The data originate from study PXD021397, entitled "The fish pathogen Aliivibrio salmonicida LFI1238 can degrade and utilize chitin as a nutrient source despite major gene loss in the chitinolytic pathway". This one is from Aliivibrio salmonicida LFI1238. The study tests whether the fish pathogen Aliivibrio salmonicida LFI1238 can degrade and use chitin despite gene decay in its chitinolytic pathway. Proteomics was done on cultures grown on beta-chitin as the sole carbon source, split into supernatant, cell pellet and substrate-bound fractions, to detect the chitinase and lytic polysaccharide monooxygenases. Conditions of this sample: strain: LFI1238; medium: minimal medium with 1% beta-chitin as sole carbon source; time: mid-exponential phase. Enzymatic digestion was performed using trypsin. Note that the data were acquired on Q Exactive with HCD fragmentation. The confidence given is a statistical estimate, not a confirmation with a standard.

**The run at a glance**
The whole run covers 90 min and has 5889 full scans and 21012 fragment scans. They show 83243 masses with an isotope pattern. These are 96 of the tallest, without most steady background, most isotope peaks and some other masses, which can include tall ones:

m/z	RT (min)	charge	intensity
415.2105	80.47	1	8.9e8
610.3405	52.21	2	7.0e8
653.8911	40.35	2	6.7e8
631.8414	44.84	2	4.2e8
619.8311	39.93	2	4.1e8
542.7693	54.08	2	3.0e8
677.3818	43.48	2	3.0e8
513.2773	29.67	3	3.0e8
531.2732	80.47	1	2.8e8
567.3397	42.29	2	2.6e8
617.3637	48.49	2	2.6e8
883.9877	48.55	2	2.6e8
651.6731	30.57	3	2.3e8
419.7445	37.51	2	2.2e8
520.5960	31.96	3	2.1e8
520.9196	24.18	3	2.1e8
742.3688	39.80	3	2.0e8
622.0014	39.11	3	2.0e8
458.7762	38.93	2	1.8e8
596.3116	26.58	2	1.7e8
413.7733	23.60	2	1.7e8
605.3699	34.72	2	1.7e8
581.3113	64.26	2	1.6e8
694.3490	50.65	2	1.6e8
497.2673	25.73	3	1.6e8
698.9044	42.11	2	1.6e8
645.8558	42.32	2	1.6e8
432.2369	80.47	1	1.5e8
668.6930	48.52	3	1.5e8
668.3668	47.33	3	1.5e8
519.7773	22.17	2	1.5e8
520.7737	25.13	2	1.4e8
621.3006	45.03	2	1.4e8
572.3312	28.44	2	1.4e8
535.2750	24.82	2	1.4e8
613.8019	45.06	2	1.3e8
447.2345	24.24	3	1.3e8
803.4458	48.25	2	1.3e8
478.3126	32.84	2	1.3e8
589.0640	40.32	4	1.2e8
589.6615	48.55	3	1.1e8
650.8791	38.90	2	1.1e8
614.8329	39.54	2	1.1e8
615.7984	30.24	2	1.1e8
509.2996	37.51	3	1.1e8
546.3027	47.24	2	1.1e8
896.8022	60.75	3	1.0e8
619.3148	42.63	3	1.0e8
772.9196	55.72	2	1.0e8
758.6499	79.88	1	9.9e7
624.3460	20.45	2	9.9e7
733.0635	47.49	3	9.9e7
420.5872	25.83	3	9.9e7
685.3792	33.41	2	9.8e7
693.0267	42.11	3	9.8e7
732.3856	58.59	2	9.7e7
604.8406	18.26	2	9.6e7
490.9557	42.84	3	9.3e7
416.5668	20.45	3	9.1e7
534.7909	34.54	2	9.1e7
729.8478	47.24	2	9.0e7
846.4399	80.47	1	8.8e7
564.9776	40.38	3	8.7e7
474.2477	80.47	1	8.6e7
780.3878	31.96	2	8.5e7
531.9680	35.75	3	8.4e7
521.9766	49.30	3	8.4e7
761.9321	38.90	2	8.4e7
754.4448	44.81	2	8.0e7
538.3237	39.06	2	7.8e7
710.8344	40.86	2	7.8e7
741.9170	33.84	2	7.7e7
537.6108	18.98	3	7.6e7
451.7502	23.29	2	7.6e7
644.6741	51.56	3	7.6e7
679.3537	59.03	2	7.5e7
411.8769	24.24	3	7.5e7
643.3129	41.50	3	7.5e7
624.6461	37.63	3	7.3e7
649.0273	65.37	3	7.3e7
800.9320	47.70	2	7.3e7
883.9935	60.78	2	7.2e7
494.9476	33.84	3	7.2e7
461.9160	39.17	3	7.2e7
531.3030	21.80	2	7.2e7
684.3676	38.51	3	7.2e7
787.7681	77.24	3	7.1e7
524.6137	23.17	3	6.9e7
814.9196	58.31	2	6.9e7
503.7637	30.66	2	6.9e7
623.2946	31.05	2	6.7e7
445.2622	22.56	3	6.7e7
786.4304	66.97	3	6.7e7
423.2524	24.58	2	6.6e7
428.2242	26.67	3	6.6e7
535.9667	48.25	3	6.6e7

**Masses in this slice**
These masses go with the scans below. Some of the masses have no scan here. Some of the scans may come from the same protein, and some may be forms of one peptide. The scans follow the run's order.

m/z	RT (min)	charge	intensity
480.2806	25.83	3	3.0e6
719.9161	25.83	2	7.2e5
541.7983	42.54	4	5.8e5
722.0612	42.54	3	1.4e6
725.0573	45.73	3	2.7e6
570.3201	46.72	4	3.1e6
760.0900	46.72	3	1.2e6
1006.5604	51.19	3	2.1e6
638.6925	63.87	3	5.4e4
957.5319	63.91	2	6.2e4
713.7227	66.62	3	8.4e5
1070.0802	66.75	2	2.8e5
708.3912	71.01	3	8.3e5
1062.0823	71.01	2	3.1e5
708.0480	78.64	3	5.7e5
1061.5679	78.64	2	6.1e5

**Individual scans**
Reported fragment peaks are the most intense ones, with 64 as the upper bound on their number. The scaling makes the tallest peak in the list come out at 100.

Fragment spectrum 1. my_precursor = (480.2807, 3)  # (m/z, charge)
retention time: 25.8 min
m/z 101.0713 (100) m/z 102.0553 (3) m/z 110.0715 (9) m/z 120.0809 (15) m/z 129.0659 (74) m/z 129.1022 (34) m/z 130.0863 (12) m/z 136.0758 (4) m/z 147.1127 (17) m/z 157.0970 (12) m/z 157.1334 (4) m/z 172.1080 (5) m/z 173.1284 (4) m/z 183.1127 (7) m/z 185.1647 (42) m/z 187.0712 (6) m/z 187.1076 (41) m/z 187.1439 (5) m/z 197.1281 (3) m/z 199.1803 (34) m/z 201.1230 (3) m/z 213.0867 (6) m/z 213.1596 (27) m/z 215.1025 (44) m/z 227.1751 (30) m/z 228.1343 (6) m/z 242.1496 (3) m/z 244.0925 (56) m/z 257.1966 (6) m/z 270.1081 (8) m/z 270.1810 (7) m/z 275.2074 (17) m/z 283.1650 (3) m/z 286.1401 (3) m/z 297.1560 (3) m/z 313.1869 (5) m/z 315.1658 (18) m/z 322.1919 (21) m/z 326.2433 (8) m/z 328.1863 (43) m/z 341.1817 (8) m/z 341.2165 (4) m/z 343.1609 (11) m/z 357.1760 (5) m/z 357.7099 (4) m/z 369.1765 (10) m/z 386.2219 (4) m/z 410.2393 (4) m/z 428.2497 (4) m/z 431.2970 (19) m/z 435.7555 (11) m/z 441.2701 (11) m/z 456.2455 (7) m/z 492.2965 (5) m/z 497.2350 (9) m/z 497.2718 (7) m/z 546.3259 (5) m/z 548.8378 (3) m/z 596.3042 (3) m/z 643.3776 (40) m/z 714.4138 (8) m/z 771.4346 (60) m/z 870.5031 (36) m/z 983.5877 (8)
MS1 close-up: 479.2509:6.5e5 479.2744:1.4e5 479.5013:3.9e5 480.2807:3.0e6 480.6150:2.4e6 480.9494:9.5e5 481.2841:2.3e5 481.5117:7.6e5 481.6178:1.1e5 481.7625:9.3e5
Best hit: GADVLLVGAPDGVKK
Assignment confidence: 99%
Annotated peaks:
m/z 101.0713 (100) [a2] m/z 102.0553 (3) [unknown] m/z 110.0715 (9) [unknown] m/z 120.0809 (15) [unknown] m/z 129.0659 (74) [b2] m/z 129.1022 (34) [y1-H2O] m/z 130.0863 (12) [y1-NH3] m/z 136.0758 (4) [unknown] m/z 147.1127 (17) [y1] m/z 157.0970 (12) [internal VG] m/z 157.1334 (4) [unknown] m/z 172.1080 (5) [unknown] m/z 173.1284 (4) [unknown] m/z 183.1127 (7) [unknown] m/z 185.1647 (42) [internal VL-CO] m/z 187.0712 (6) [internal AD] m/z 187.1076 (41) [internal DV-CO] m/z 187.1439 (5) [unknown] m/z 197.1281 (3) [unknown] m/z 199.1803 (34) [internal LL-CO] m/z 201.1230 (3) [unknown] m/z 213.0867 (6) [internal PD] m/z 213.1596 (27) [internal VL] m/z 215.1025 (44) [internal DV] m/z 227.1751 (30) [internal LL] m/z 228.1343 (6) [internal VGA] m/z 242.1496 (3) [unknown] m/z 244.0925 (56) [b3] m/z 257.1966 (6) [y2-H2O] m/z 270.1081 (8) [internal PDG] m/z 270.1810 (7) [internal LVG] m/z 275.2074 (17) [y2] m/z 283.1650 (3) [unknown] m/z 286.1401 (3) [internal ADV] m/z 297.1560 (3) [unknown] m/z 313.1869 (5) [y6-H2O^2+] m/z 315.1658 (18) [a4] m/z 322.1919 (21) [y6^2+] m/z 326.2433 (8) [internal VLL] m/z 328.1863 (43) [internal DVL] m/z 341.1817 (8) [unknown] m/z 341.2165 (4) [internal LVGA] m/z 343.1609 (11) [b4] m/z 357.1760 (5) [unknown] m/z 357.7099 (4) [y7^2+] m/z 369.1765 (10) [internal PDGV] m/z 386.2219 (4) [y8^2+] m/z 410.2393 (4) [unknown] m/z 428.2497 (4) [a5] m/z 431.2970 (19) [y4] m/z 435.7555 (11) [y9^2+] m/z 441.2701 (11) [internal DVLL] m/z 456.2455 (7) [b5] m/z 492.2965 (5) [y10^2+] m/z 497.2350 (9) [unknown] m/z 497.2718 (7) [internal PDGVK] m/z 546.3259 (5) [y5] m/z 548.8378 (3) [y11^2+] m/z 596.3042 (3) [unknown] m/z 643.3776 (40) [y6] m/z 714.4138 (8) [y7] m/z 771.4346 (60) [y8] m/z 870.5031 (36) [y9] m/z 983.5877 (8) [y10]

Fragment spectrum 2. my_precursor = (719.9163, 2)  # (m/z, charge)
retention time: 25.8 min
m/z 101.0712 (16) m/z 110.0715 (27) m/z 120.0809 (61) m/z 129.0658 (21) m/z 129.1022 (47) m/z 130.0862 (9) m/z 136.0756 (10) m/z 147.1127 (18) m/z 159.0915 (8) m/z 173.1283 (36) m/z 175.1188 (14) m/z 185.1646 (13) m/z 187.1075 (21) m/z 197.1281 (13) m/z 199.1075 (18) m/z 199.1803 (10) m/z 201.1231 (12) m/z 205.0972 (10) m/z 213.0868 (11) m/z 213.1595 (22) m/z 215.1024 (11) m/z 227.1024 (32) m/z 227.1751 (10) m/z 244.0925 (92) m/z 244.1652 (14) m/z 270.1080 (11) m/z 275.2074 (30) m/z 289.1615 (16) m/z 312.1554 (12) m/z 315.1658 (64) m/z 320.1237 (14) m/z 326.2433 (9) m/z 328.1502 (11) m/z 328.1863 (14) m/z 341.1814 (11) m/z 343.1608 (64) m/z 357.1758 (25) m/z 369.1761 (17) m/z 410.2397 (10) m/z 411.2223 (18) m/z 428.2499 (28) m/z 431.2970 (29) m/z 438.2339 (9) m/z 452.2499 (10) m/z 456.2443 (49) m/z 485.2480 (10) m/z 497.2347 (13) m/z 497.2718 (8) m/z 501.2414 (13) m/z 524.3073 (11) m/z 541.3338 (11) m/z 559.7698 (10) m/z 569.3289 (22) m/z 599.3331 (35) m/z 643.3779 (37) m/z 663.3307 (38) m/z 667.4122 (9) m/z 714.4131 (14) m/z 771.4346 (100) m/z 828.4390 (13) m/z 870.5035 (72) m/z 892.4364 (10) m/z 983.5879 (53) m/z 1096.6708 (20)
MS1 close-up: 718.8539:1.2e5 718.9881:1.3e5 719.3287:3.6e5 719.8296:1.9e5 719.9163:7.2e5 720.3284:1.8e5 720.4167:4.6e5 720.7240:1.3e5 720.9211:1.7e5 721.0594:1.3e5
Same neutral mass as scan 1, at another charge and at about the same time. The peaks in common include that scan's y1, y2, y4, y6, y7, y8, y9 and y10.
Best hit: GADVLLVGAPDGVKK
Assignment confidence: 99%
Annotated peaks:
m/z 101.0712 (16) [a2] m/z 110.0715 (27) [unknown] m/z 120.0809 (61) [unknown] m/z 129.0658 (21) [b2] m/z 129.1022 (47) [y1-H2O] m/z 130.0862 (9) [y1-NH3] m/z 136.0756 (10) [unknown] m/z 147.1127 (18) [y1] m/z 159.0915 (8) [unknown] m/z 173.1283 (36) [unknown] m/z 175.1188 (14) [unknown] m/z 185.1646 (13) [internal VL-CO] m/z 187.1075 (21) [internal DV-CO] m/z 197.1281 (13) [unknown] m/z 199.1075 (18) [unknown] m/z 199.1803 (10) [internal LL-CO] m/z 201.1231 (12) [unknown] m/z 205.0972 (10) [unknown] m/z 213.0868 (11) [internal PD] m/z 213.1595 (22) [internal VL] m/z 215.1024 (11) [internal DV] m/z 227.1024 (32) [unknown] m/z 227.1751 (10) [internal LL] m/z 244.0925 (92) [b3] m/z 244.1652 (14) [unknown] m/z 270.1080 (11) [internal PDG] m/z 275.2074 (30) [y2] m/z 289.1615 (16) [unknown] m/z 312.1554 (12) [unknown] m/z 315.1658 (64) [a4] m/z 320.1237 (14) [unknown] m/z 326.2433 (9) [internal VLL] m/z 328.1502 (11) [unknown] m/z 328.1863 (14) [internal DVL] m/z 341.1814 (11) [unknown] m/z 343.1608 (64) [b4] m/z 357.1758 (25) [unknown] m/z 369.1761 (17) [internal PDGV] m/z 410.2397 (10) [unknown] m/z 411.2223 (18) [unknown] m/z 428.2499 (28) [a5] m/z 431.2970 (29) [y4] m/z 438.2339 (9) [b5-H2O] m/z 452.2499 (10) [unknown] m/z 456.2443 (49) [b5] m/z 485.2480 (10) [unknown] m/z 497.2347 (13) [unknown] m/z 497.2718 (8) [internal PDGVK] m/z 501.2414 (13) [unknown] m/z 524.3073 (11) [unknown] m/z 541.3338 (11) [a6] m/z 559.7698 (10) [unknown] m/z 569.3289 (22) [b6] m/z 599.3331 (35) [unknown] m/z 643.3779 (37) [y6] m/z 663.3307 (38) [unknown] m/z 667.4122 (9) [unknown] m/z 714.4131 (14) [y7] m/z 771.4346 (100) [y8] m/z 828.4390 (13) [unknown] m/z 870.5035 (72) [y9] m/z 892.4364 (10) [unknown] m/z 983.5879 (53) [y10] m/z 1096.6708 (20) [y11]

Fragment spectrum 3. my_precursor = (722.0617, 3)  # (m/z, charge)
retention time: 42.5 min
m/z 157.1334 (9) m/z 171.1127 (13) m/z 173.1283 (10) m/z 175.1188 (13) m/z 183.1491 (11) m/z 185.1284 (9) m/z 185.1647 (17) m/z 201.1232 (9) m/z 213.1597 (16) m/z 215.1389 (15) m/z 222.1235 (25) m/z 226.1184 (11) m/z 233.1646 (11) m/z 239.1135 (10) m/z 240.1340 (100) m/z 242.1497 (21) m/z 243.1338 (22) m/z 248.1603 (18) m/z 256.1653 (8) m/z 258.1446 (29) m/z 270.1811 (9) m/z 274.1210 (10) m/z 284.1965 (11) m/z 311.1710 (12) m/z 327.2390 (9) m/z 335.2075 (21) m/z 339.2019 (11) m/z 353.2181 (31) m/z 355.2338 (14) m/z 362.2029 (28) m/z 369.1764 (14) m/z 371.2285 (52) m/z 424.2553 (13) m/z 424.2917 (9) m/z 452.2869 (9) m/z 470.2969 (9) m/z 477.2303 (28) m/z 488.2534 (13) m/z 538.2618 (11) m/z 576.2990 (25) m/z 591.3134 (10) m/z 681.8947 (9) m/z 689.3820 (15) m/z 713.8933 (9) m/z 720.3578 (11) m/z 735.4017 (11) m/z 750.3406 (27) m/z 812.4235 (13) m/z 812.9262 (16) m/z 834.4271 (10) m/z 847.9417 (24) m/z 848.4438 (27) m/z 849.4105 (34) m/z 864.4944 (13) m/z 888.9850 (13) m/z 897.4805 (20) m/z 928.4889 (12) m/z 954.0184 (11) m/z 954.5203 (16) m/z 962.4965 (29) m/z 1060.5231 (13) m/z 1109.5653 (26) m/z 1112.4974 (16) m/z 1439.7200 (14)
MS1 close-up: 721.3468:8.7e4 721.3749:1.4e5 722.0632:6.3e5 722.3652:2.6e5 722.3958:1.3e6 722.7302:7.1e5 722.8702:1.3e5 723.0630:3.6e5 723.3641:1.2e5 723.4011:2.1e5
Best hit: EKIVAAISDKFIC[Carbamidomethyl]IVDNTK
Assignment confidence: 99%
Annotated peaks:
m/z 157.1334 (9) [internal AI-CO] m/z 171.1127 (13) [internal VA] m/z 173.1283 (10) [internal IS-CO] m/z 175.1188 (13) [unknown] m/z 183.1491 (11) [unknown] m/z 185.1284 (9) [internal AI] m/z 185.1647 (17) [internal IV-CO] m/z 201.1232 (9) [internal IS] m/z 213.1597 (16) [internal IV] m/z 215.1389 (15) [unknown] m/z 222.1235 (25) [unknown] m/z 226.1184 (11) [unknown] m/z 233.1646 (11) [unknown] m/z 239.1135 (10) [unknown] m/z 240.1340 (100) [b2-H2O] m/z 242.1497 (21) [internal VAA] m/z 243.1338 (22) [unknown] m/z 248.1603 (18) [y2] m/z 256.1653 (8) [internal AAI] m/z 258.1446 (29) [b2] m/z 270.1811 (9) [unknown] m/z 274.1210 (10) [internal IC[Carbamidomethyl]] m/z 284.1965 (11) [internal IVA] m/z 311.1710 (12) [unknown] m/z 327.2390 (9) [unknown] m/z 335.2075 (21) [unknown] m/z 339.2019 (11) [unknown] m/z 353.2181 (31) [b3-H2O] m/z 355.2338 (14) [internal IVAA] m/z 362.2029 (28) [y3] m/z 369.1764 (14) [unknown] m/z 371.2285 (52) [b3] m/z 424.2553 (13) [unknown] m/z 424.2917 (9) [unknown] m/z 452.2869 (9) [b4-H2O] m/z 470.2969 (9) [b4] m/z 477.2303 (28) [y4] m/z 488.2534 (13) [unknown] m/z 538.2618 (11) [unknown] m/z 576.2990 (25) [y5] m/z 591.3134 (10) [unknown] m/z 681.8947 (9) [unknown] m/z 689.3820 (15) [y6] m/z 713.8933 (9) [unknown] m/z 720.3578 (11) [y12^2+] m/z 735.4017 (11) [unknown] m/z 750.3406 (27) [unknown] m/z 812.4235 (13) [y14^2+] m/z 812.9262 (16) [y14^2+ iso1] m/z 834.4271 (10) [unknown] m/z 847.9417 (24) [y15^2+] m/z 848.4438 (27) [y15^2+ iso1] m/z 849.4105 (34) [y7] m/z 864.4944 (13) [unknown] m/z 888.9850 (13) [unknown] m/z 897.4805 (20) [y16^2+] m/z 928.4889 (12) [unknown] m/z 954.0184 (11) [y17^2+] m/z 954.5203 (16) [y17^2+ iso1] m/z 962.4965 (29) [y8] m/z 1060.5231 (13) [unknown] m/z 1109.5653 (26) [y9] m/z 1112.4974 (16) [unknown] m/z 1439.7200 (14) [y12]

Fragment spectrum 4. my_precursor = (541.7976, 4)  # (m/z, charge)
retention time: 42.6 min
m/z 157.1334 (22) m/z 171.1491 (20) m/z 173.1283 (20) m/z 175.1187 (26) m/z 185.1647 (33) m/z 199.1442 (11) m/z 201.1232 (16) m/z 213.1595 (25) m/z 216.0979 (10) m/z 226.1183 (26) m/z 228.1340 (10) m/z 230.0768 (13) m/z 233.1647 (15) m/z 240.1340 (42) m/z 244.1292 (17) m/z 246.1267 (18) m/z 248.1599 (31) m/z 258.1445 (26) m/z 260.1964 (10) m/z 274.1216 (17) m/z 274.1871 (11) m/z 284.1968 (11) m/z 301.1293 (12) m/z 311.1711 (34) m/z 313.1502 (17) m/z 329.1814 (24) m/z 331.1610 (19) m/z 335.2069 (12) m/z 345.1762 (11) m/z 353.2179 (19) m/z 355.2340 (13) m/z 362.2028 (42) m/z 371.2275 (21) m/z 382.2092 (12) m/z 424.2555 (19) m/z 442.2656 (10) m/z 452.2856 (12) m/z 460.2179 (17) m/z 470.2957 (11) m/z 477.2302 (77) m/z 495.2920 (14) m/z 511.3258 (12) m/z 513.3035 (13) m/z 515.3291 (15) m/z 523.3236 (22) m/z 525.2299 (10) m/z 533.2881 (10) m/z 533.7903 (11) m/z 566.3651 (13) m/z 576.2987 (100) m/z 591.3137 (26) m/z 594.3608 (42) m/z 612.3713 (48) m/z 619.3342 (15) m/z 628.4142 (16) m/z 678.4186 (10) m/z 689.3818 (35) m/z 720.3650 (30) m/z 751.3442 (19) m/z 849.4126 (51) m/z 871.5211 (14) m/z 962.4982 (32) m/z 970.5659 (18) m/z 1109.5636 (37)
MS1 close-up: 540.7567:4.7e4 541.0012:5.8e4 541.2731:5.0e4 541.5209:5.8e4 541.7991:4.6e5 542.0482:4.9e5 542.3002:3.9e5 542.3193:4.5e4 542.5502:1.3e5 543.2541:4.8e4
Same neutral mass as scan 3, at another charge and at about the same time. Shared peaks include that scan's y3, y4, y5, y6, y7, y8, y9 and y12^2+.
Best hit: EKIVAAISDKFIC[Carbamidomethyl]IVDNTK
Assignment confidence: 99%
Annotated peaks:
m/z 157.1334 (22) [unknown] m/z 171.1491 (20) [unknown] m/z 173.1283 (20) [internal IS-CO] m/z 175.1187 (26) [unknown] m/z 185.1647 (33) [internal IV-CO] m/z 199.1442 (11) [unknown] m/z 201.1232 (16) [internal IS] m/z 213.1595 (25) [internal IV] m/z 216.0979 (10) [internal NT] m/z 226.1183 (26) [unknown] m/z 228.1340 (10) [unknown] m/z 230.0768 (13) [internal DN] m/z 233.1647 (15) [unknown] m/z 240.1340 (42) [b2-H2O] m/z 244.1292 (17) [internal DK] m/z 246.1267 (18) [internal IC[Carbamidomethyl]-CO] m/z 248.1599 (31) [y2] m/z 258.1445 (26) [b2] m/z 260.1964 (10) [unknown] m/z 274.1216 (17) [internal IC[Carbamidomethyl]] m/z 274.1871 (11) [unknown] m/z 284.1968 (11) [internal IVA] m/z 301.1293 (12) [unknown] m/z 311.1711 (34) [unknown] m/z 313.1502 (17) [internal SDK-H2O] m/z 329.1814 (24) [unknown] m/z 331.1610 (19) [internal SDK] m/z 335.2069 (12) [unknown] m/z 345.1762 (11) [y3-NH3] m/z 353.2179 (19) [b3-H2O] m/z 355.2340 (13) [internal IVAA] m/z 362.2028 (42) [y3] m/z 371.2275 (21) [b3] m/z 382.2092 (12) [unknown] m/z 424.2555 (19) [unknown] m/z 442.2656 (10) [unknown] m/z 452.2856 (12) [b4-H2O] m/z 460.2179 (17) [unknown] m/z 470.2957 (11) [b4] m/z 477.2302 (77) [y4] m/z 495.2920 (14) [unknown] m/z 511.3258 (12) [unknown] m/z 513.3035 (13) [unknown] m/z 515.3291 (15) [unknown] m/z 523.3236 (22) [b5-H2O] m/z 525.2299 (10) [unknown] m/z 533.2881 (10) [unknown] m/z 533.7903 (11) [unknown] m/z 566.3651 (13) [unknown] m/z 576.2987 (100) [y5] m/z 591.3137 (26) [unknown] m/z 594.3608 (42) [b6-H2O] m/z 612.3713 (48) [b6] m/z 619.3342 (15) [y10^2+] m/z 628.4142 (16) [unknown] m/z 678.4186 (10) [unknown] m/z 689.3818 (35) [y6] m/z 720.3650 (30) [y12^2+] m/z 751.3442 (19) [unknown] m/z 849.4126 (51) [y7] m/z 871.5211 (14) [unknown] m/z 962.4982 (32) [y8] m/z 970.5659 (18) [unknown] m/z 1109.5636 (37) [y9]

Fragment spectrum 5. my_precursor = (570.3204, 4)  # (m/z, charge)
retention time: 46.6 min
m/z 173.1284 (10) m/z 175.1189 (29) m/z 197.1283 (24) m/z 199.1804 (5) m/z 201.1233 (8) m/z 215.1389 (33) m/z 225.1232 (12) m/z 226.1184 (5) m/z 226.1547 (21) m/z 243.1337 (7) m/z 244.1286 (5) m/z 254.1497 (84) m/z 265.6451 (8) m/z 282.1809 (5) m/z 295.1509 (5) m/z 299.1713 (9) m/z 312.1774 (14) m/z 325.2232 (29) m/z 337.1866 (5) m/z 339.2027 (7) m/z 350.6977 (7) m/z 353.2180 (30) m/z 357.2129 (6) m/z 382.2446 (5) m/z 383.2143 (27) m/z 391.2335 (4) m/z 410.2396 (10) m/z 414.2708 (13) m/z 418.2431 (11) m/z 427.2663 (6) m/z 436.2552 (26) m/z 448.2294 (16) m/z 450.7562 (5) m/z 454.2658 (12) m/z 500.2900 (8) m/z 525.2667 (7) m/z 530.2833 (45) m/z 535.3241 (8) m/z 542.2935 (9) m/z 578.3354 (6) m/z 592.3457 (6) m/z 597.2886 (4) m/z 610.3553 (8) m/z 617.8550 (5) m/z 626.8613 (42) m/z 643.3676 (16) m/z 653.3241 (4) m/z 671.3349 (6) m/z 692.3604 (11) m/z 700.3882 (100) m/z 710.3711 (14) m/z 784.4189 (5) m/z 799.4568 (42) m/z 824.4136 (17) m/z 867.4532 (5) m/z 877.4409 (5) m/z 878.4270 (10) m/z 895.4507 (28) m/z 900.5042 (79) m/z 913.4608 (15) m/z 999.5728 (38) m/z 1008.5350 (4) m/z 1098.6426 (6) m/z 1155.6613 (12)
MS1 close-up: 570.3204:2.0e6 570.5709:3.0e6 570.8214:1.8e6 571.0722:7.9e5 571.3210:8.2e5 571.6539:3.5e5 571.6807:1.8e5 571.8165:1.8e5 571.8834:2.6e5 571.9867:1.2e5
Best hit: ELEDKINALPGVVTVGLFAHR
Assignment confidence: 99%
Annotated peaks:
m/z 173.1284 (10) [internal VT-CO] m/z 175.1189 (29) [y1] m/z 197.1283 (24) [unknown] m/z 199.1804 (5) [unknown] m/z 201.1233 (8) [internal VT] m/z 215.1389 (33) [a2] m/z 225.1232 (12) [b2-H2O] m/z 226.1184 (5) [unknown] m/z 226.1547 (21) [unknown] m/z 243.1337 (7) [b2] m/z 244.1286 (5) [internal DK] m/z 254.1497 (84) [internal PGV] m/z 265.6451 (8) [y4^2+] m/z 282.1809 (5) [internal ALP] m/z 295.1509 (5) [y2-NH3] m/z 299.1713 (9) [internal INA] m/z 312.1774 (14) [y2] m/z 325.2232 (29) [unknown] m/z 337.1866 (5) [unknown] m/z 339.2027 (7) [internal ALPG] m/z 350.6977 (7) [y6^2+] m/z 353.2180 (30) [internal PGVV] m/z 357.2129 (6) [internal DKI] m/z 382.2446 (5) [unknown] m/z 383.2143 (27) [y3] m/z 391.2335 (4) [unknown] m/z 410.2396 (10) [unknown] m/z 414.2708 (13) [unknown] m/z 418.2431 (11) [y12^3+] m/z 427.2663 (6) [internal KINA] m/z 436.2552 (26) [unknown] m/z 448.2294 (16) [b8-H2O^2+] m/z 450.7562 (5) [y8^2+] m/z 454.2658 (12) [internal PGVVT] m/z 500.2900 (8) [y9^2+] m/z 525.2667 (7) [unknown] m/z 530.2833 (45) [y4] m/z 535.3241 (8) [unknown] m/z 542.2935 (9) [unknown] m/z 578.3354 (6) [y11^2+] m/z 592.3457 (6) [unknown] m/z 597.2886 (4) [b5-H2O] m/z 610.3553 (8) [unknown] m/z 617.8550 (5) [y12-H2O^2+] m/z 626.8613 (42) [y12^2+] m/z 643.3676 (16) [y5] m/z 653.3241 (4) [unknown] m/z 671.3349 (6) [unknown] m/z 692.3604 (11) [unknown] m/z 700.3882 (100) [y6] m/z 710.3711 (14) [b6-H2O] m/z 784.4189 (5) [unknown] m/z 799.4568 (42) [y7] m/z 824.4136 (17) [b7-H2O] m/z 867.4532 (5) [unknown] m/z 877.4409 (5) [unknown] m/z 878.4270 (10) [unknown] m/z 895.4507 (28) [b8-H2O] m/z 900.5042 (79) [y8] m/z 913.4608 (15) [b8] m/z 999.5728 (38) [y9] m/z 1008.5350 (4) [b9-H2O] m/z 1098.6426 (6) [y10] m/z 1155.6613 (12) [y11]

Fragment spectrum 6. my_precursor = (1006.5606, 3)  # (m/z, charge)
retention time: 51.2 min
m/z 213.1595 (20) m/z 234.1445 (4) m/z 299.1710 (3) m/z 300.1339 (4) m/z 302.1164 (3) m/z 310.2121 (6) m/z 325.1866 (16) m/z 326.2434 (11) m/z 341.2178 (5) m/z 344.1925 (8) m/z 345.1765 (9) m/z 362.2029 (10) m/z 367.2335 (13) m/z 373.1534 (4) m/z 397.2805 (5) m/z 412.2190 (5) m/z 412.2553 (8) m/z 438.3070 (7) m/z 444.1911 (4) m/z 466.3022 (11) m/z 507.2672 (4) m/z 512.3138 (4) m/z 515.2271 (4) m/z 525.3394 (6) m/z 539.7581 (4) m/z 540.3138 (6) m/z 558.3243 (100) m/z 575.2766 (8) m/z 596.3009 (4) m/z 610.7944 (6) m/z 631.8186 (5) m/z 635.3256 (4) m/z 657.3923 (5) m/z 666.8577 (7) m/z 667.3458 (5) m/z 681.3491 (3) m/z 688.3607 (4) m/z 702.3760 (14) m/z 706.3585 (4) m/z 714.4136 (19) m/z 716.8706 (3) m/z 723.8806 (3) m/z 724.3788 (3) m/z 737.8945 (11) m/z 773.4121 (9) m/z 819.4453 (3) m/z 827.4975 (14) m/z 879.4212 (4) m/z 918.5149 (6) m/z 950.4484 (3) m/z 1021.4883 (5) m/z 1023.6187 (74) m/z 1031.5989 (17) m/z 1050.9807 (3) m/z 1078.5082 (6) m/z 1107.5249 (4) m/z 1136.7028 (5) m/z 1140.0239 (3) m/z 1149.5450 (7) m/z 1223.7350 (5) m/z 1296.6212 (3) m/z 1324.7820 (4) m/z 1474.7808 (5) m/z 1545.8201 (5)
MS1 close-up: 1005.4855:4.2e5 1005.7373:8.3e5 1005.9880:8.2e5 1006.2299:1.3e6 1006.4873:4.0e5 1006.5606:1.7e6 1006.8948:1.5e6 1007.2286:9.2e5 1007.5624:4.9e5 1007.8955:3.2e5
Best hit: no reliable match

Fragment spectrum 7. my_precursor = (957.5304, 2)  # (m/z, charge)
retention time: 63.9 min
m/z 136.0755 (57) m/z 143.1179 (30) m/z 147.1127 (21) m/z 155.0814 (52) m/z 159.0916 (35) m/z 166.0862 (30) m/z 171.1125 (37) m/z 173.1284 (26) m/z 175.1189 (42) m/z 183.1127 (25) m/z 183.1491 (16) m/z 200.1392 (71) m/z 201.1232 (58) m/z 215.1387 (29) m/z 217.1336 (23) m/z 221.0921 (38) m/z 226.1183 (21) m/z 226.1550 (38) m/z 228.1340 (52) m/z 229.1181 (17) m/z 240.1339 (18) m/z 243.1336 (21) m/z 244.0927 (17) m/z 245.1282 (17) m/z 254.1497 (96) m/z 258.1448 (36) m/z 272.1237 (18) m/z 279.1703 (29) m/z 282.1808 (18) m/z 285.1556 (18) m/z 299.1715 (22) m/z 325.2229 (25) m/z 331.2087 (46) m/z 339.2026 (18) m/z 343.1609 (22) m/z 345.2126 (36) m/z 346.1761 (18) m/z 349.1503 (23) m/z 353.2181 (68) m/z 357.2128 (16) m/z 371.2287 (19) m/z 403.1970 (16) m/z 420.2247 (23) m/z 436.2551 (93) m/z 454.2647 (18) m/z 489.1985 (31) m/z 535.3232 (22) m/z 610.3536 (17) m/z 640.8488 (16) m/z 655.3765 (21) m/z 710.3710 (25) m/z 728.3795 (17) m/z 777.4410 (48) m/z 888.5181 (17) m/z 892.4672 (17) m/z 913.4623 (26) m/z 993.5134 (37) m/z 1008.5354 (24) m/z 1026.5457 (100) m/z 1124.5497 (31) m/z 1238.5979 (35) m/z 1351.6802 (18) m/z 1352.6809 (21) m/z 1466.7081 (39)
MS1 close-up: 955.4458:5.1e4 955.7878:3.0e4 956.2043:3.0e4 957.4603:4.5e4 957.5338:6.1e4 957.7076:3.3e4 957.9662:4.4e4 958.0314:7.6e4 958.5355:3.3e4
Best hit: ELEDKINALPGVVTVGLF
Assignment confidence: 90%
Annotated peaks:
m/z 136.0755 (57) [unknown] m/z 143.1179 (30) [unknown] m/z 147.1127 (21) [unknown] m/z 155.0814 (52) [unknown] m/z 159.0916 (35) [unknown] m/z 166.0862 (30) [y1] m/z 171.1125 (37) [unknown] m/z 173.1284 (26) [unknown] m/z 175.1189 (42) [unknown] m/z 183.1127 (25) [unknown] m/z 183.1491 (16) [unknown] m/z 200.1392 (71) [unknown] m/z 201.1232 (58) [unknown] m/z 215.1387 (29) [a2] m/z 217.1336 (23) [unknown] m/z 221.0921 (38) [unknown] m/z 226.1183 (21) [unknown] m/z 226.1550 (38) [unknown] m/z 228.1340 (52) [unknown] m/z 229.1181 (17) [unknown] m/z 240.1339 (18) [unknown] m/z 243.1336 (21) [b2] m/z 244.0927 (17) [unknown] m/z 245.1282 (17) [unknown] m/z 254.1497 (96) [unknown] m/z 258.1448 (36) [unknown] m/z 272.1237 (18) [unknown] m/z 279.1703 (29) [y2] m/z 282.1808 (18) [unknown] m/z 285.1556 (18) [unknown] m/z 299.1715 (22) [unknown] m/z 325.2229 (25) [unknown] m/z 331.2087 (46) [unknown] m/z 339.2026 (18) [unknown] m/z 343.1609 (22) [unknown] m/z 345.2126 (36) [unknown] m/z 346.1761 (18) [unknown] m/z 349.1503 (23) [unknown] m/z 353.2181 (68) [unknown] m/z 357.2128 (16) [unknown] m/z 371.2287 (19) [unknown] m/z 403.1970 (16) [unknown] m/z 420.2247 (23) [unknown] m/z 436.2551 (93) [unknown] m/z 454.2647 (18) [unknown] m/z 489.1985 (31) [unknown] m/z 535.3232 (22) [unknown] m/z 610.3536 (17) [unknown] m/z 640.8488 (16) [unknown] m/z 655.3765 (21) [unknown] m/z 710.3710 (25) [b6-H2O] m/z 728.3795 (17) [b6] m/z 777.4410 (48) [unknown] m/z 888.5181 (17) [y9] m/z 892.4672 (17) [unknown] m/z 913.4623 (26) [b8] m/z 993.5134 (37) [unknown] m/z 1008.5354 (24) [b9-H2O] m/z 1026.5457 (100) [b9] m/z 1124.5497 (31) [unknown] m/z 1238.5979 (35) [unknown] m/z 1351.6802 (18) [unknown] m/z 1352.6809 (21) [unknown] m/z 1466.7081 (39) [unknown]

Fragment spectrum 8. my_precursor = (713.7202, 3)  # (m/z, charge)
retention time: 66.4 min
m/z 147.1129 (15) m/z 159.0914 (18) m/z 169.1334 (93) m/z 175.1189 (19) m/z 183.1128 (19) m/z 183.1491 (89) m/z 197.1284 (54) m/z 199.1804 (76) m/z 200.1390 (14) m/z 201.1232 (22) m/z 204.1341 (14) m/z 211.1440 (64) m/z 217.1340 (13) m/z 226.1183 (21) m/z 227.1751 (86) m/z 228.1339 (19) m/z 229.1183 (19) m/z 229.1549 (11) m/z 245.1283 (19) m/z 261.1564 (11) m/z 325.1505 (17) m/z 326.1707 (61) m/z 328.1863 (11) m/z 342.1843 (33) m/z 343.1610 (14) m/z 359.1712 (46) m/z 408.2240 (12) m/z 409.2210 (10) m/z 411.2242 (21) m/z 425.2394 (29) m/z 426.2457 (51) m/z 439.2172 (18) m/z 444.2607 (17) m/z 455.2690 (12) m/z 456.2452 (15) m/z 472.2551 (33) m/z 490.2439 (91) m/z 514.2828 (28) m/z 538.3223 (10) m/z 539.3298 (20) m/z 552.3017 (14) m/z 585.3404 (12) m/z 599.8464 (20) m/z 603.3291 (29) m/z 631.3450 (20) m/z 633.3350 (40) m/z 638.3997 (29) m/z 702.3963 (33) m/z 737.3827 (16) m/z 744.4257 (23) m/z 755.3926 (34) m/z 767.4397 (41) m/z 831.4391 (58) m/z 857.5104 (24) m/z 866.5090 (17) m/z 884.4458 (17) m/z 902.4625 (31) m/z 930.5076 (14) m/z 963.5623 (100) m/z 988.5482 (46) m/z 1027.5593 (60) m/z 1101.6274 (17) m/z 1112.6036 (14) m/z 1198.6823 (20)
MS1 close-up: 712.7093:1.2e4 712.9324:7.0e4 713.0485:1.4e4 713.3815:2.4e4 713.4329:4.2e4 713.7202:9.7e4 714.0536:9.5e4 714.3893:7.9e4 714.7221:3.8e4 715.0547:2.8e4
Best hit: QVDILGEFPLPVEVIPM[Oxidation]AR
Assignment confidence: 99%
Annotated peaks:
m/z 147.1129 (15) [unknown] m/z 159.0914 (18) [unknown] m/z 169.1334 (93) [unknown] m/z 175.1189 (19) [y1] m/z 183.1128 (19) [unknown] m/z 183.1491 (89) [unknown] m/z 197.1284 (54) [unknown] m/z 199.1804 (76) [unknown] m/z 200.1390 (14) [a2] m/z 201.1232 (22) [unknown] m/z 204.1341 (14) [unknown] m/z 211.1440 (64) [unknown] m/z 217.1340 (13) [unknown] m/z 226.1183 (21) [unknown] m/z 227.1751 (86) [unknown] m/z 228.1339 (19) [b2] m/z 229.1183 (19) [unknown] m/z 229.1549 (11) [unknown] m/z 245.1283 (19) [unknown] m/z 261.1564 (11) [unknown] m/z 325.1505 (17) [b3-H2O] m/z 326.1707 (61) [internal PVE] m/z 328.1863 (11) [internal VDI] m/z 342.1843 (33) [unknown] m/z 343.1610 (14) [b3] m/z 359.1712 (46) [unknown] m/z 408.2240 (12) [unknown] m/z 409.2210 (10) [unknown] m/z 411.2242 (21) [unknown] m/z 425.2394 (29) [internal PVEV] m/z 426.2457 (51) [y4-CH4SO] m/z 439.2172 (18) [b4-NH3] m/z 444.2607 (17) [unknown] m/z 455.2690 (12) [unknown] m/z 456.2452 (15) [b4] m/z 472.2551 (33) [unknown] m/z 490.2439 (91) [y4] m/z 514.2828 (28) [y9^2+] m/z 538.3223 (10) [internal PVEVI] m/z 539.3298 (20) [y5-CH4SO] m/z 552.3017 (14) [b5-NH3] m/z 585.3404 (12) [unknown] m/z 599.8464 (20) [unknown] m/z 603.3291 (29) [y5] m/z 631.3450 (20) [unknown] m/z 633.3350 (40) [unknown] m/z 638.3997 (29) [y6-CH4SO] m/z 702.3963 (33) [y6] m/z 737.3827 (16) [b7-H2O] m/z 744.4257 (23) [unknown] m/z 755.3926 (34) [b7] m/z 767.4397 (41) [y7-CH4SO] m/z 831.4391 (58) [y7] m/z 857.5104 (24) [unknown] m/z 866.5090 (17) [y8-CH4SO] m/z 884.4458 (17) [b8-H2O] m/z 902.4625 (31) [b8] m/z 930.5076 (14) [y8] m/z 963.5623 (100) [y9-CH4SO] m/z 988.5482 (46) [unknown] m/z 1027.5593 (60) [y9] m/z 1101.6274 (17) [unknown] m/z 1112.6036 (14) [b10] m/z 1198.6823 (20) [unknown]
Likely co-fragmented peptide: LIPLMILNALEGK [z=2] - 147.1129 [y1]; 204.1341 [y2]; 227.1751 [b2]; 631.3450 [y6]; 744.4257 [y7]; 857.5104 [y8]; 988.5482 [y9]; 1101.6274 [y10]; 1198.6823 [y11]

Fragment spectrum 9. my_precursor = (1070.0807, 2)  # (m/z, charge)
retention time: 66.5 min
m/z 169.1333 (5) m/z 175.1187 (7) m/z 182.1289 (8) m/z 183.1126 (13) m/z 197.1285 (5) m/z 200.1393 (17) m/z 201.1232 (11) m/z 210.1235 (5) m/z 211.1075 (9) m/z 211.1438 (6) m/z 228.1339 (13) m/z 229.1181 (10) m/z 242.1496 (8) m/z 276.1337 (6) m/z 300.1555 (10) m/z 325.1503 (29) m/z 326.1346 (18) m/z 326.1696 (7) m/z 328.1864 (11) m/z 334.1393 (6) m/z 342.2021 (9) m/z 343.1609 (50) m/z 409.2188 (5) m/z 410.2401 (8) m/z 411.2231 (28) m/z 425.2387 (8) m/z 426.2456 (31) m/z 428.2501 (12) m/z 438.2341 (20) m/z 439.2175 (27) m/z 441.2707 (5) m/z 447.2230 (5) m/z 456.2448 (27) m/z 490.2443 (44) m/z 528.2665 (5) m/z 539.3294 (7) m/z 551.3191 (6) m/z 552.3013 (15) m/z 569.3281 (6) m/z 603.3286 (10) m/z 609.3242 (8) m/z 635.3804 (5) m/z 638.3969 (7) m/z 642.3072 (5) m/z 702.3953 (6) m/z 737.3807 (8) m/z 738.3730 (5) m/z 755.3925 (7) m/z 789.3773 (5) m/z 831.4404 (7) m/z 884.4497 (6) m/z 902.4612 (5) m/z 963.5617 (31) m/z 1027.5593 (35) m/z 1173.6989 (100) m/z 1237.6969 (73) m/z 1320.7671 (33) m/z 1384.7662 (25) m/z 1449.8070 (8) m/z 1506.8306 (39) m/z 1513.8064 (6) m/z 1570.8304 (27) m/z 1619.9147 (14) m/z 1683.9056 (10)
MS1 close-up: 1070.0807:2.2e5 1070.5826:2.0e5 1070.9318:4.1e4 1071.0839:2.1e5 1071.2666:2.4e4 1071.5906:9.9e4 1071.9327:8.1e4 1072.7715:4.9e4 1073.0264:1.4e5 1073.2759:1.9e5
Same neutral mass as scan 8, in a different charge state and at about the same time. Shared peaks include scan 8's b7, b8, y1, y4, y5, y6, y7 and y9.
Best hit: QVDILGEFPLPVEVIPM[Oxidation]AR
Assignment confidence: 99%
Annotated peaks:
m/z 169.1333 (5) [internal PV-CO] m/z 175.1187 (7) [y1] m/z 182.1289 (8) [unknown] m/z 183.1126 (13) [unknown] m/z 197.1285 (5) [internal PV] m/z 200.1393 (17) [a2] m/z 201.1232 (11) [internal DI-CO] m/z 210.1235 (5) [b2-H2O] m/z 211.1075 (9) [b2-NH3] m/z 211.1438 (6) [internal PL] m/z 228.1339 (13) [b2] m/z 229.1181 (10) [internal DI] m/z 242.1496 (8) [unknown] m/z 276.1337 (6) [unknown] m/z 300.1555 (10) [internal LGE] m/z 325.1503 (29) [b3-H2O] m/z 326.1346 (18) [b3-NH3] m/z 326.1696 (7) [internal PVE] m/z 328.1864 (11) [internal VDI] m/z 334.1393 (6) [internal GEF] m/z 342.2021 (9) [internal DIL] m/z 343.1609 (50) [b3] m/z 409.2188 (5) [unknown] m/z 410.2401 (8) [unknown] m/z 411.2231 (28) [unknown] m/z 425.2387 (8) [internal PVEV] m/z 426.2456 (31) [y4-CH4SO] m/z 428.2501 (12) [a4] m/z 438.2341 (20) [b4-H2O] m/z 439.2175 (27) [b4-NH3] m/z 441.2707 (5) [internal VDIL] m/z 447.2230 (5) [internal LGEF] m/z 456.2448 (27) [b4] m/z 490.2443 (44) [y4] m/z 528.2665 (5) [unknown] m/z 539.3294 (7) [y5-CH4SO] m/z 551.3191 (6) [b5-H2O] m/z 552.3013 (15) [b5-NH3] m/z 569.3281 (6) [b5] m/z 603.3286 (10) [y5] m/z 609.3242 (8) [b6-NH3] m/z 635.3804 (5) [internal PLPVEV] m/z 638.3969 (7) [y6-CH4SO] m/z 642.3072 (5) [unknown] m/z 702.3953 (6) [y6] m/z 737.3807 (8) [b7-H2O] m/z 738.3730 (5) [b7-NH3] m/z 755.3925 (7) [b7] m/z 789.3773 (5) [unknown] m/z 831.4404 (7) [y7] m/z 884.4497 (6) [b8-H2O] m/z 902.4612 (5) [b8] m/z 963.5617 (31) [y9-CH4SO] m/z 1027.5593 (35) [y9] m/z 1173.6989 (100) [y11-CH4SO] m/z 1237.6969 (73) [y11] m/z 1320.7671 (33) [y12-CH4SO] m/z 1384.7662 (25) [y12] m/z 1449.8070 (8) [y13-CH4SO] m/z 1506.8306 (39) [y14-CH4SO] m/z 1513.8064 (6) [y13] m/z 1570.8304 (27) [y14] m/z 1619.9147 (14) [y15-CH4SO] m/z 1683.9056 (10) [y15]

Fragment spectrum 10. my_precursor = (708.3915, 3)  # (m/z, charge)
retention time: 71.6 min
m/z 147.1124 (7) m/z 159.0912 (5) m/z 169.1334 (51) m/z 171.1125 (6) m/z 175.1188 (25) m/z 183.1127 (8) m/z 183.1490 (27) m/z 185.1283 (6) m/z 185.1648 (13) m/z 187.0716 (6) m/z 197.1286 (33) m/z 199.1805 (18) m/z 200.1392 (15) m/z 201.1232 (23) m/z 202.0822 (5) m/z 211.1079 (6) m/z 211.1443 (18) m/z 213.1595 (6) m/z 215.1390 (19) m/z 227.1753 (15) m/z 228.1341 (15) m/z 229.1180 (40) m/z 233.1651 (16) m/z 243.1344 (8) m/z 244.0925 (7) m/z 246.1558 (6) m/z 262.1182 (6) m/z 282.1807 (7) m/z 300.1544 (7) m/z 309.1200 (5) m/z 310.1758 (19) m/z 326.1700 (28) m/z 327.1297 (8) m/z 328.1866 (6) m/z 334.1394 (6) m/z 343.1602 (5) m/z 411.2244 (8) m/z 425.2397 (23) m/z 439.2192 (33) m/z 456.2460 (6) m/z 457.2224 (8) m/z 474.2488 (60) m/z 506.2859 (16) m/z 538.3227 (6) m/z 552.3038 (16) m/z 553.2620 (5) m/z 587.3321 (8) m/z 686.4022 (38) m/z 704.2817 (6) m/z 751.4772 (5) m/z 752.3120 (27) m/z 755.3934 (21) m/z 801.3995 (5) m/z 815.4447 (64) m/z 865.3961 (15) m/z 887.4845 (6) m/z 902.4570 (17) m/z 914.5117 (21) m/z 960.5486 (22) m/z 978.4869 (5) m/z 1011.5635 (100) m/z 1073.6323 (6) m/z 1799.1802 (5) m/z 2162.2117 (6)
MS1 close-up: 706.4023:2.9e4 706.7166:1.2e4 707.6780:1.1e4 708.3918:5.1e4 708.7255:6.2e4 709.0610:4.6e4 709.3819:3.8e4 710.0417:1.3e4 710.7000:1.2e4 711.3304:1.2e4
Compared with scan 8, the neutral mass is about 15.99 Da lighter. Shared peaks include that scan's b2, b3, b4, b7, b8 and y1. Shifted by that mass: that scan's y4 to 474.2488, y5 to 587.3321, y6 to 686.4022, y7 to 815.4447, y8 to 914.5117.
Best hit: QVDILGEFPLPVEVIPMAR
Assignment confidence: 99%
Annotated peaks:
m/z 147.1124 (7) [unknown] m/z 159.0912 (5) [unknown] m/z 169.1334 (51) [internal PV-CO] m/z 171.1125 (6) [internal LG] m/z 175.1188 (25) [y1] m/z 183.1127 (8) [unknown] m/z 183.1490 (27) [internal PL-CO] m/z 185.1283 (6) [unknown] m/z 185.1648 (13) [internal VI-CO] m/z 187.0716 (6) [internal GE] m/z 197.1286 (33) [internal PV] m/z 199.1805 (18) [internal IL-CO] m/z 200.1392 (15) [a2] m/z 201.1232 (23) [unknown] m/z 202.0822 (5) [unknown] m/z 211.1079 (6) [b2-NH3] m/z 211.1443 (18) [internal PL] m/z 213.1595 (6) [internal VI] m/z 215.1390 (19) [unknown] m/z 227.1753 (15) [internal IL] m/z 228.1341 (15) [b2] m/z 229.1180 (40) [y4-NH3^2+] m/z 233.1651 (16) [unknown] m/z 243.1344 (8) [unknown] m/z 244.0925 (7) [unknown] m/z 246.1558 (6) [y2] m/z 262.1182 (6) [unknown] m/z 282.1807 (7) [unknown] m/z 300.1544 (7) [internal LGE] m/z 309.1200 (5) [unknown] m/z 310.1758 (19) [unknown] m/z 326.1700 (28) [internal PVE] m/z 327.1297 (8) [unknown] m/z 328.1866 (6) [internal VDI] m/z 334.1394 (6) [internal GEF] m/z 343.1602 (5) [b3] m/z 411.2244 (8) [unknown] m/z 425.2397 (23) [internal PVEV] m/z 439.2192 (33) [b4-NH3] m/z 456.2460 (6) [b4] m/z 457.2224 (8) [y4-NH3] m/z 474.2488 (60) [y4] m/z 506.2859 (16) [y9^2+] m/z 538.3227 (6) [internal PVEVI] m/z 552.3038 (16) [b5-NH3] m/z 553.2620 (5) [unknown] m/z 587.3321 (8) [y5] m/z 686.4022 (38) [y6] m/z 704.2817 (6) [unknown] m/z 751.4772 (5) [unknown] m/z 752.3120 (27) [unknown] m/z 755.3934 (21) [b7] m/z 801.3995 (5) [unknown] m/z 815.4447 (64) [y7] m/z 865.3961 (15) [unknown] m/z 887.4845 (6) [unknown] m/z 902.4570 (17) [b8] m/z 914.5117 (21) [y8] m/z 960.5486 (22) [unknown] m/z 978.4869 (5) [unknown] m/z 1011.5635 (100) [y9] m/z 1073.6323 (6) [unknown] m/z 1799.1802 (5) [unknown] m/z 2162.2117 (6) [unknown]

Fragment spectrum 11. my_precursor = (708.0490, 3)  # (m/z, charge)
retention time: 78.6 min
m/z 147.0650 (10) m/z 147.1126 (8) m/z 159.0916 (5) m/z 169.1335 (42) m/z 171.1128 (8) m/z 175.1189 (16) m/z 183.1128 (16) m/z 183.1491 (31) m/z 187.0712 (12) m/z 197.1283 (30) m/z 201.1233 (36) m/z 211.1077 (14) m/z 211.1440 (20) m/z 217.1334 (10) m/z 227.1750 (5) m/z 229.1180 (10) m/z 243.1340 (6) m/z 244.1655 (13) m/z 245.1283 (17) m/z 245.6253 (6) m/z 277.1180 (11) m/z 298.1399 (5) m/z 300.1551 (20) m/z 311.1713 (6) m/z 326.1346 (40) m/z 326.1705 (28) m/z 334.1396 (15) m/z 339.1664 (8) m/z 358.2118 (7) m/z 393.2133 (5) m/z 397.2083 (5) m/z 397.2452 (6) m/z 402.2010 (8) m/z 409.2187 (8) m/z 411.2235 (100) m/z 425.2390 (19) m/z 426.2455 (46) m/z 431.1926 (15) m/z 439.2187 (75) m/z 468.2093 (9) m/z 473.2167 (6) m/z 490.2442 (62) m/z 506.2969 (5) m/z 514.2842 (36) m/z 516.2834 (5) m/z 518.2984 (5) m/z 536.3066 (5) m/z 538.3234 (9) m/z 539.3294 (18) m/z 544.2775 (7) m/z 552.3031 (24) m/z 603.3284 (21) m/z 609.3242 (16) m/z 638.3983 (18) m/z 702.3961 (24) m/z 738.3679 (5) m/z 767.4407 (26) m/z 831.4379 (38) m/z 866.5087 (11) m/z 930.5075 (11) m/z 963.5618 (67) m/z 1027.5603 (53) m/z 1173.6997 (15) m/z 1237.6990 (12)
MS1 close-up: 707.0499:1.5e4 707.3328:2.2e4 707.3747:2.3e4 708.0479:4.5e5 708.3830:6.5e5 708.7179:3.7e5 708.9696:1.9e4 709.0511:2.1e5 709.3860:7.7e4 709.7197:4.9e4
Relative to scan 8, this peptide measures about 17.01 Da lighter. Recurring here: scan 8's y1, y4, y5, y6, y7, y8, y9 and y9^2+. Moved by the same mass: that scan's b7 to 738.3679.
Best hit: [Gln->pyro-Glu]-QVDILGEFPLPVEVIPM[Oxidation]AR
Assignment confidence: 99%
Annotated peaks:
m/z 147.0650 (10) [unknown] m/z 147.1126 (8) [unknown] m/z 159.0916 (5) [unknown] m/z 169.1335 (42) [unknown] m/z 171.1128 (8) [unknown] m/z 175.1189 (16) [y1] m/z 183.1128 (16) [a2] m/z 183.1491 (31) [unknown] m/z 187.0712 (12) [unknown] m/z 197.1283 (30) [unknown] m/z 201.1233 (36) [unknown] m/z 211.1077 (14) [b2] m/z 211.1440 (20) [unknown] m/z 217.1334 (10) [unknown] m/z 227.1750 (5) [unknown] m/z 229.1180 (10) [unknown] m/z 243.1340 (6) [unknown] m/z 244.1655 (13) [unknown] m/z 245.1283 (17) [unknown] m/z 245.6253 (6) [y4^2+] m/z 277.1180 (11) [unknown] m/z 298.1399 (5) [a3] m/z 300.1551 (20) [internal LGE] m/z 311.1713 (6) [unknown] m/z 326.1346 (40) [b3] m/z 326.1705 (28) [internal PVE] m/z 334.1396 (15) [internal GEF] m/z 339.1664 (8) [unknown] m/z 358.2118 (7) [internal FPL] m/z 393.2133 (5) [unknown] m/z 397.2083 (5) [unknown] m/z 397.2452 (6) [unknown] m/z 402.2010 (8) [unknown] m/z 409.2187 (8) [unknown] m/z 411.2235 (100) [a4] m/z 425.2390 (19) [internal PVEV] m/z 426.2455 (46) [y4-CH4SO] m/z 431.1926 (15) [internal GEFP] m/z 439.2187 (75) [b4] m/z 468.2093 (9) [unknown] m/z 473.2167 (6) [y4-NH3] m/z 490.2442 (62) [y4] m/z 506.2969 (5) [unknown] m/z 514.2842 (36) [y9^2+] m/z 516.2834 (5) [unknown] m/z 518.2984 (5) [unknown] m/z 536.3066 (5) [internal PLPVE] m/z 538.3234 (9) [internal PVEVI] m/z 539.3294 (18) [y5-CH4SO] m/z 544.2775 (7) [unknown] m/z 552.3031 (24) [b5] m/z 603.3284 (21) [y5] m/z 609.3242 (16) [b6] m/z 638.3983 (18) [y6-CH4SO] m/z 702.3961 (24) [y6] m/z 738.3679 (5) [b7] m/z 767.4407 (26) [y7-CH4SO] m/z 831.4379 (38) [y7] m/z 866.5087 (11) [y8-CH4SO] m/z 930.5075 (11) [y8] m/z 963.5618 (67) [y9-CH4SO] m/z 1027.5603 (53) [y9] m/z 1173.6997 (15) [y11-CH4SO] m/z 1237.6990 (12) [y11]

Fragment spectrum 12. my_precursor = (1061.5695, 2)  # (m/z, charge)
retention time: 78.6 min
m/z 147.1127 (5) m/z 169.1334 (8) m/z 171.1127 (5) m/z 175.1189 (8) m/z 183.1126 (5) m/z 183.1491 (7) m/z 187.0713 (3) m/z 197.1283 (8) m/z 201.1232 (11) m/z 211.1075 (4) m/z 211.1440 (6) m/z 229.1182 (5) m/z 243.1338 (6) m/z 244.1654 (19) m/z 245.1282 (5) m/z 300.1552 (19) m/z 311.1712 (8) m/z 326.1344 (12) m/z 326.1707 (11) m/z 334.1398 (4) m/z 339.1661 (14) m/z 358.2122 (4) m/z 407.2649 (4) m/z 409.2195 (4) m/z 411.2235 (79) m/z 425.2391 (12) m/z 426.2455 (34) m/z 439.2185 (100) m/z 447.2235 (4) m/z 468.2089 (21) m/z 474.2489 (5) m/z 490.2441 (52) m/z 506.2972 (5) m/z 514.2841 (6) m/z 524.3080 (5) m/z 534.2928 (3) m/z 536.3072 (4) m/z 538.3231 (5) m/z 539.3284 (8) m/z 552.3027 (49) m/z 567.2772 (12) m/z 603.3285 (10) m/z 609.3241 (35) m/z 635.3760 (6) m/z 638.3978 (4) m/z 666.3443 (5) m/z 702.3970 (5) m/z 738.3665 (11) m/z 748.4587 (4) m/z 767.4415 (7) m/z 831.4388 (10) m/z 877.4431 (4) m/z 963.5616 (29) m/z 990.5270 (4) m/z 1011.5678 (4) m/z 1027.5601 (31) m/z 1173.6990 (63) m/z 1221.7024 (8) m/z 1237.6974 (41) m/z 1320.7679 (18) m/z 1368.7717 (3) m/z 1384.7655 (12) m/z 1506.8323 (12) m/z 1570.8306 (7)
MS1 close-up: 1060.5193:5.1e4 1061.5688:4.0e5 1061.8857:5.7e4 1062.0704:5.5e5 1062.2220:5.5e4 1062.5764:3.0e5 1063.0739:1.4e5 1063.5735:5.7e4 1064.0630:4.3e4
The same neutral mass as scan 11, in a different charge state and at about the same time. Recurring here: scan 11's y1, y4, y5, y6, y7, y9, y9^2+ and y11.
Best hit: [Gln->pyro-Glu]-QVDILGEFPLPVEVIPM[Oxidation]AR
Assignment confidence: 99%
Annotated peaks:
m/z 147.1127 (5) [unknown] m/z 169.1334 (8) [internal PV-CO] m/z 171.1127 (5) [internal LG] m/z 175.1189 (8) [y1] m/z 183.1126 (5) [a2] m/z 183.1491 (7) [internal PL-CO] m/z 187.0713 (3) [internal GE] m/z 197.1283 (8) [internal PV] m/z 201.1232 (11) [internal DI-CO] m/z 211.1075 (4) [b2] m/z 211.1440 (6) [internal PL] m/z 229.1182 (5) [internal DI] m/z 243.1338 (6) [unknown] m/z 244.1654 (19) [unknown] m/z 245.1282 (5) [internal FP] m/z 300.1552 (19) [internal LGE] m/z 311.1712 (8) [unknown] m/z 326.1344 (12) [b3] m/z 326.1707 (11) [internal PVE] m/z 334.1398 (4) [internal GEF] m/z 339.1661 (14) [unknown] m/z 358.2122 (4) [internal FPL] m/z 407.2649 (4) [internal PLPV] m/z 409.2195 (4) [unknown] m/z 411.2235 (79) [a4] m/z 425.2391 (12) [internal PVEV] m/z 426.2455 (34) [y4-CH4SO] m/z 439.2185 (100) [b4] m/z 447.2235 (4) [internal LGEF] m/z 468.2089 (21) [unknown] m/z 474.2489 (5) [unknown] m/z 490.2441 (52) [y4] m/z 506.2972 (5) [unknown] m/z 514.2841 (6) [y9^2+] m/z 524.3080 (5) [a5] m/z 534.2928 (3) [b5-H2O] m/z 536.3072 (4) [internal PLPVE] m/z 538.3231 (5) [internal PVEVI] m/z 539.3284 (8) [y5-CH4SO] m/z 552.3027 (49) [b5] m/z 567.2772 (12) [unknown] m/z 603.3285 (10) [y5] m/z 609.3241 (35) [b6] m/z 635.3760 (6) [internal PLPVEV] m/z 638.3978 (4) [y6-CH4SO] m/z 666.3443 (5) [unknown] m/z 702.3970 (5) [y6] m/z 738.3665 (11) [b7] m/z 748.4587 (4) [unknown] m/z 767.4415 (7) [y7-CH4SO] m/z 831.4388 (10) [y7] m/z 877.4431 (4) [unknown] m/z 963.5616 (29) [y9-CH4SO] m/z 990.5270 (4) [unknown] m/z 1011.5678 (4) [unknown] m/z 1027.5601 (31) [y9] m/z 1173.6990 (63) [y11-CH4SO] m/z 1221.7024 (8) [unknown] m/z 1237.6974 (41) [y11] m/z 1320.7679 (18) [y12-CH4SO] m/z 1368.7717 (3) [unknown] m/z 1384.7655 (12) [y12] m/z 1506.8323 (12) [y14-CH4SO] m/z 1570.8306 (7) [y14]

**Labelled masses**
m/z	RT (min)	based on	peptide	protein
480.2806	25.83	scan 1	GADVLLVGAPDGVKK	rpiA
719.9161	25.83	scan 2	GADVLLVGAPDGVKK	rpiA
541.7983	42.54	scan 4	EKIVAAISDKFIC[Carbamidomethyl]IVDNTK	rpiA
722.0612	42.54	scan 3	EKIVAAISDKFIC[Carbamidomethyl]IVDNTK	rpiA
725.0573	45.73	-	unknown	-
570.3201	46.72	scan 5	ELEDKINALPGVVTVGLFAHR	rpiA
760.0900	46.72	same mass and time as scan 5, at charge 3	ELEDKINALPGVVTVGLFAHR	rpiA
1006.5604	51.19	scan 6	unknown	-
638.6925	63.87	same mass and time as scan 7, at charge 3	ELEDKINALPGVVTVGLF	rpiA
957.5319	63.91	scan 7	ELEDKINALPGVVTVGLF	rpiA
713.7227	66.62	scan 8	QVDILGEFPLPVEVIPM[Oxidation]AR	rpiA
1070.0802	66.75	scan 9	QVDILGEFPLPVEVIPM[Oxidation]AR	rpiA
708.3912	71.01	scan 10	QVDILGEFPLPVEVIPMAR	rpiA
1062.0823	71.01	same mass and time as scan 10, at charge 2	QVDILGEFPLPVEVIPMAR	rpiA
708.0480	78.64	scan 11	[Gln->pyro-Glu]-QVDILGEFPLPVEVIPM[Oxidation]AR	rpiA
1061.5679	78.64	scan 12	[Gln->pyro-Glu]-QVDILGEFPLPVEVIPM[Oxidation]AR	rpiA

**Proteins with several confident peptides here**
- Scans 1, 2, 3, 4, 5, 7, 8, 9, 10, 11 and 12: 5 peptides of Ribose-5-phosphate isomerase A (rpiA, B6EKP6). These scans cover residues 103-140 and 181-216 of its 218 residues.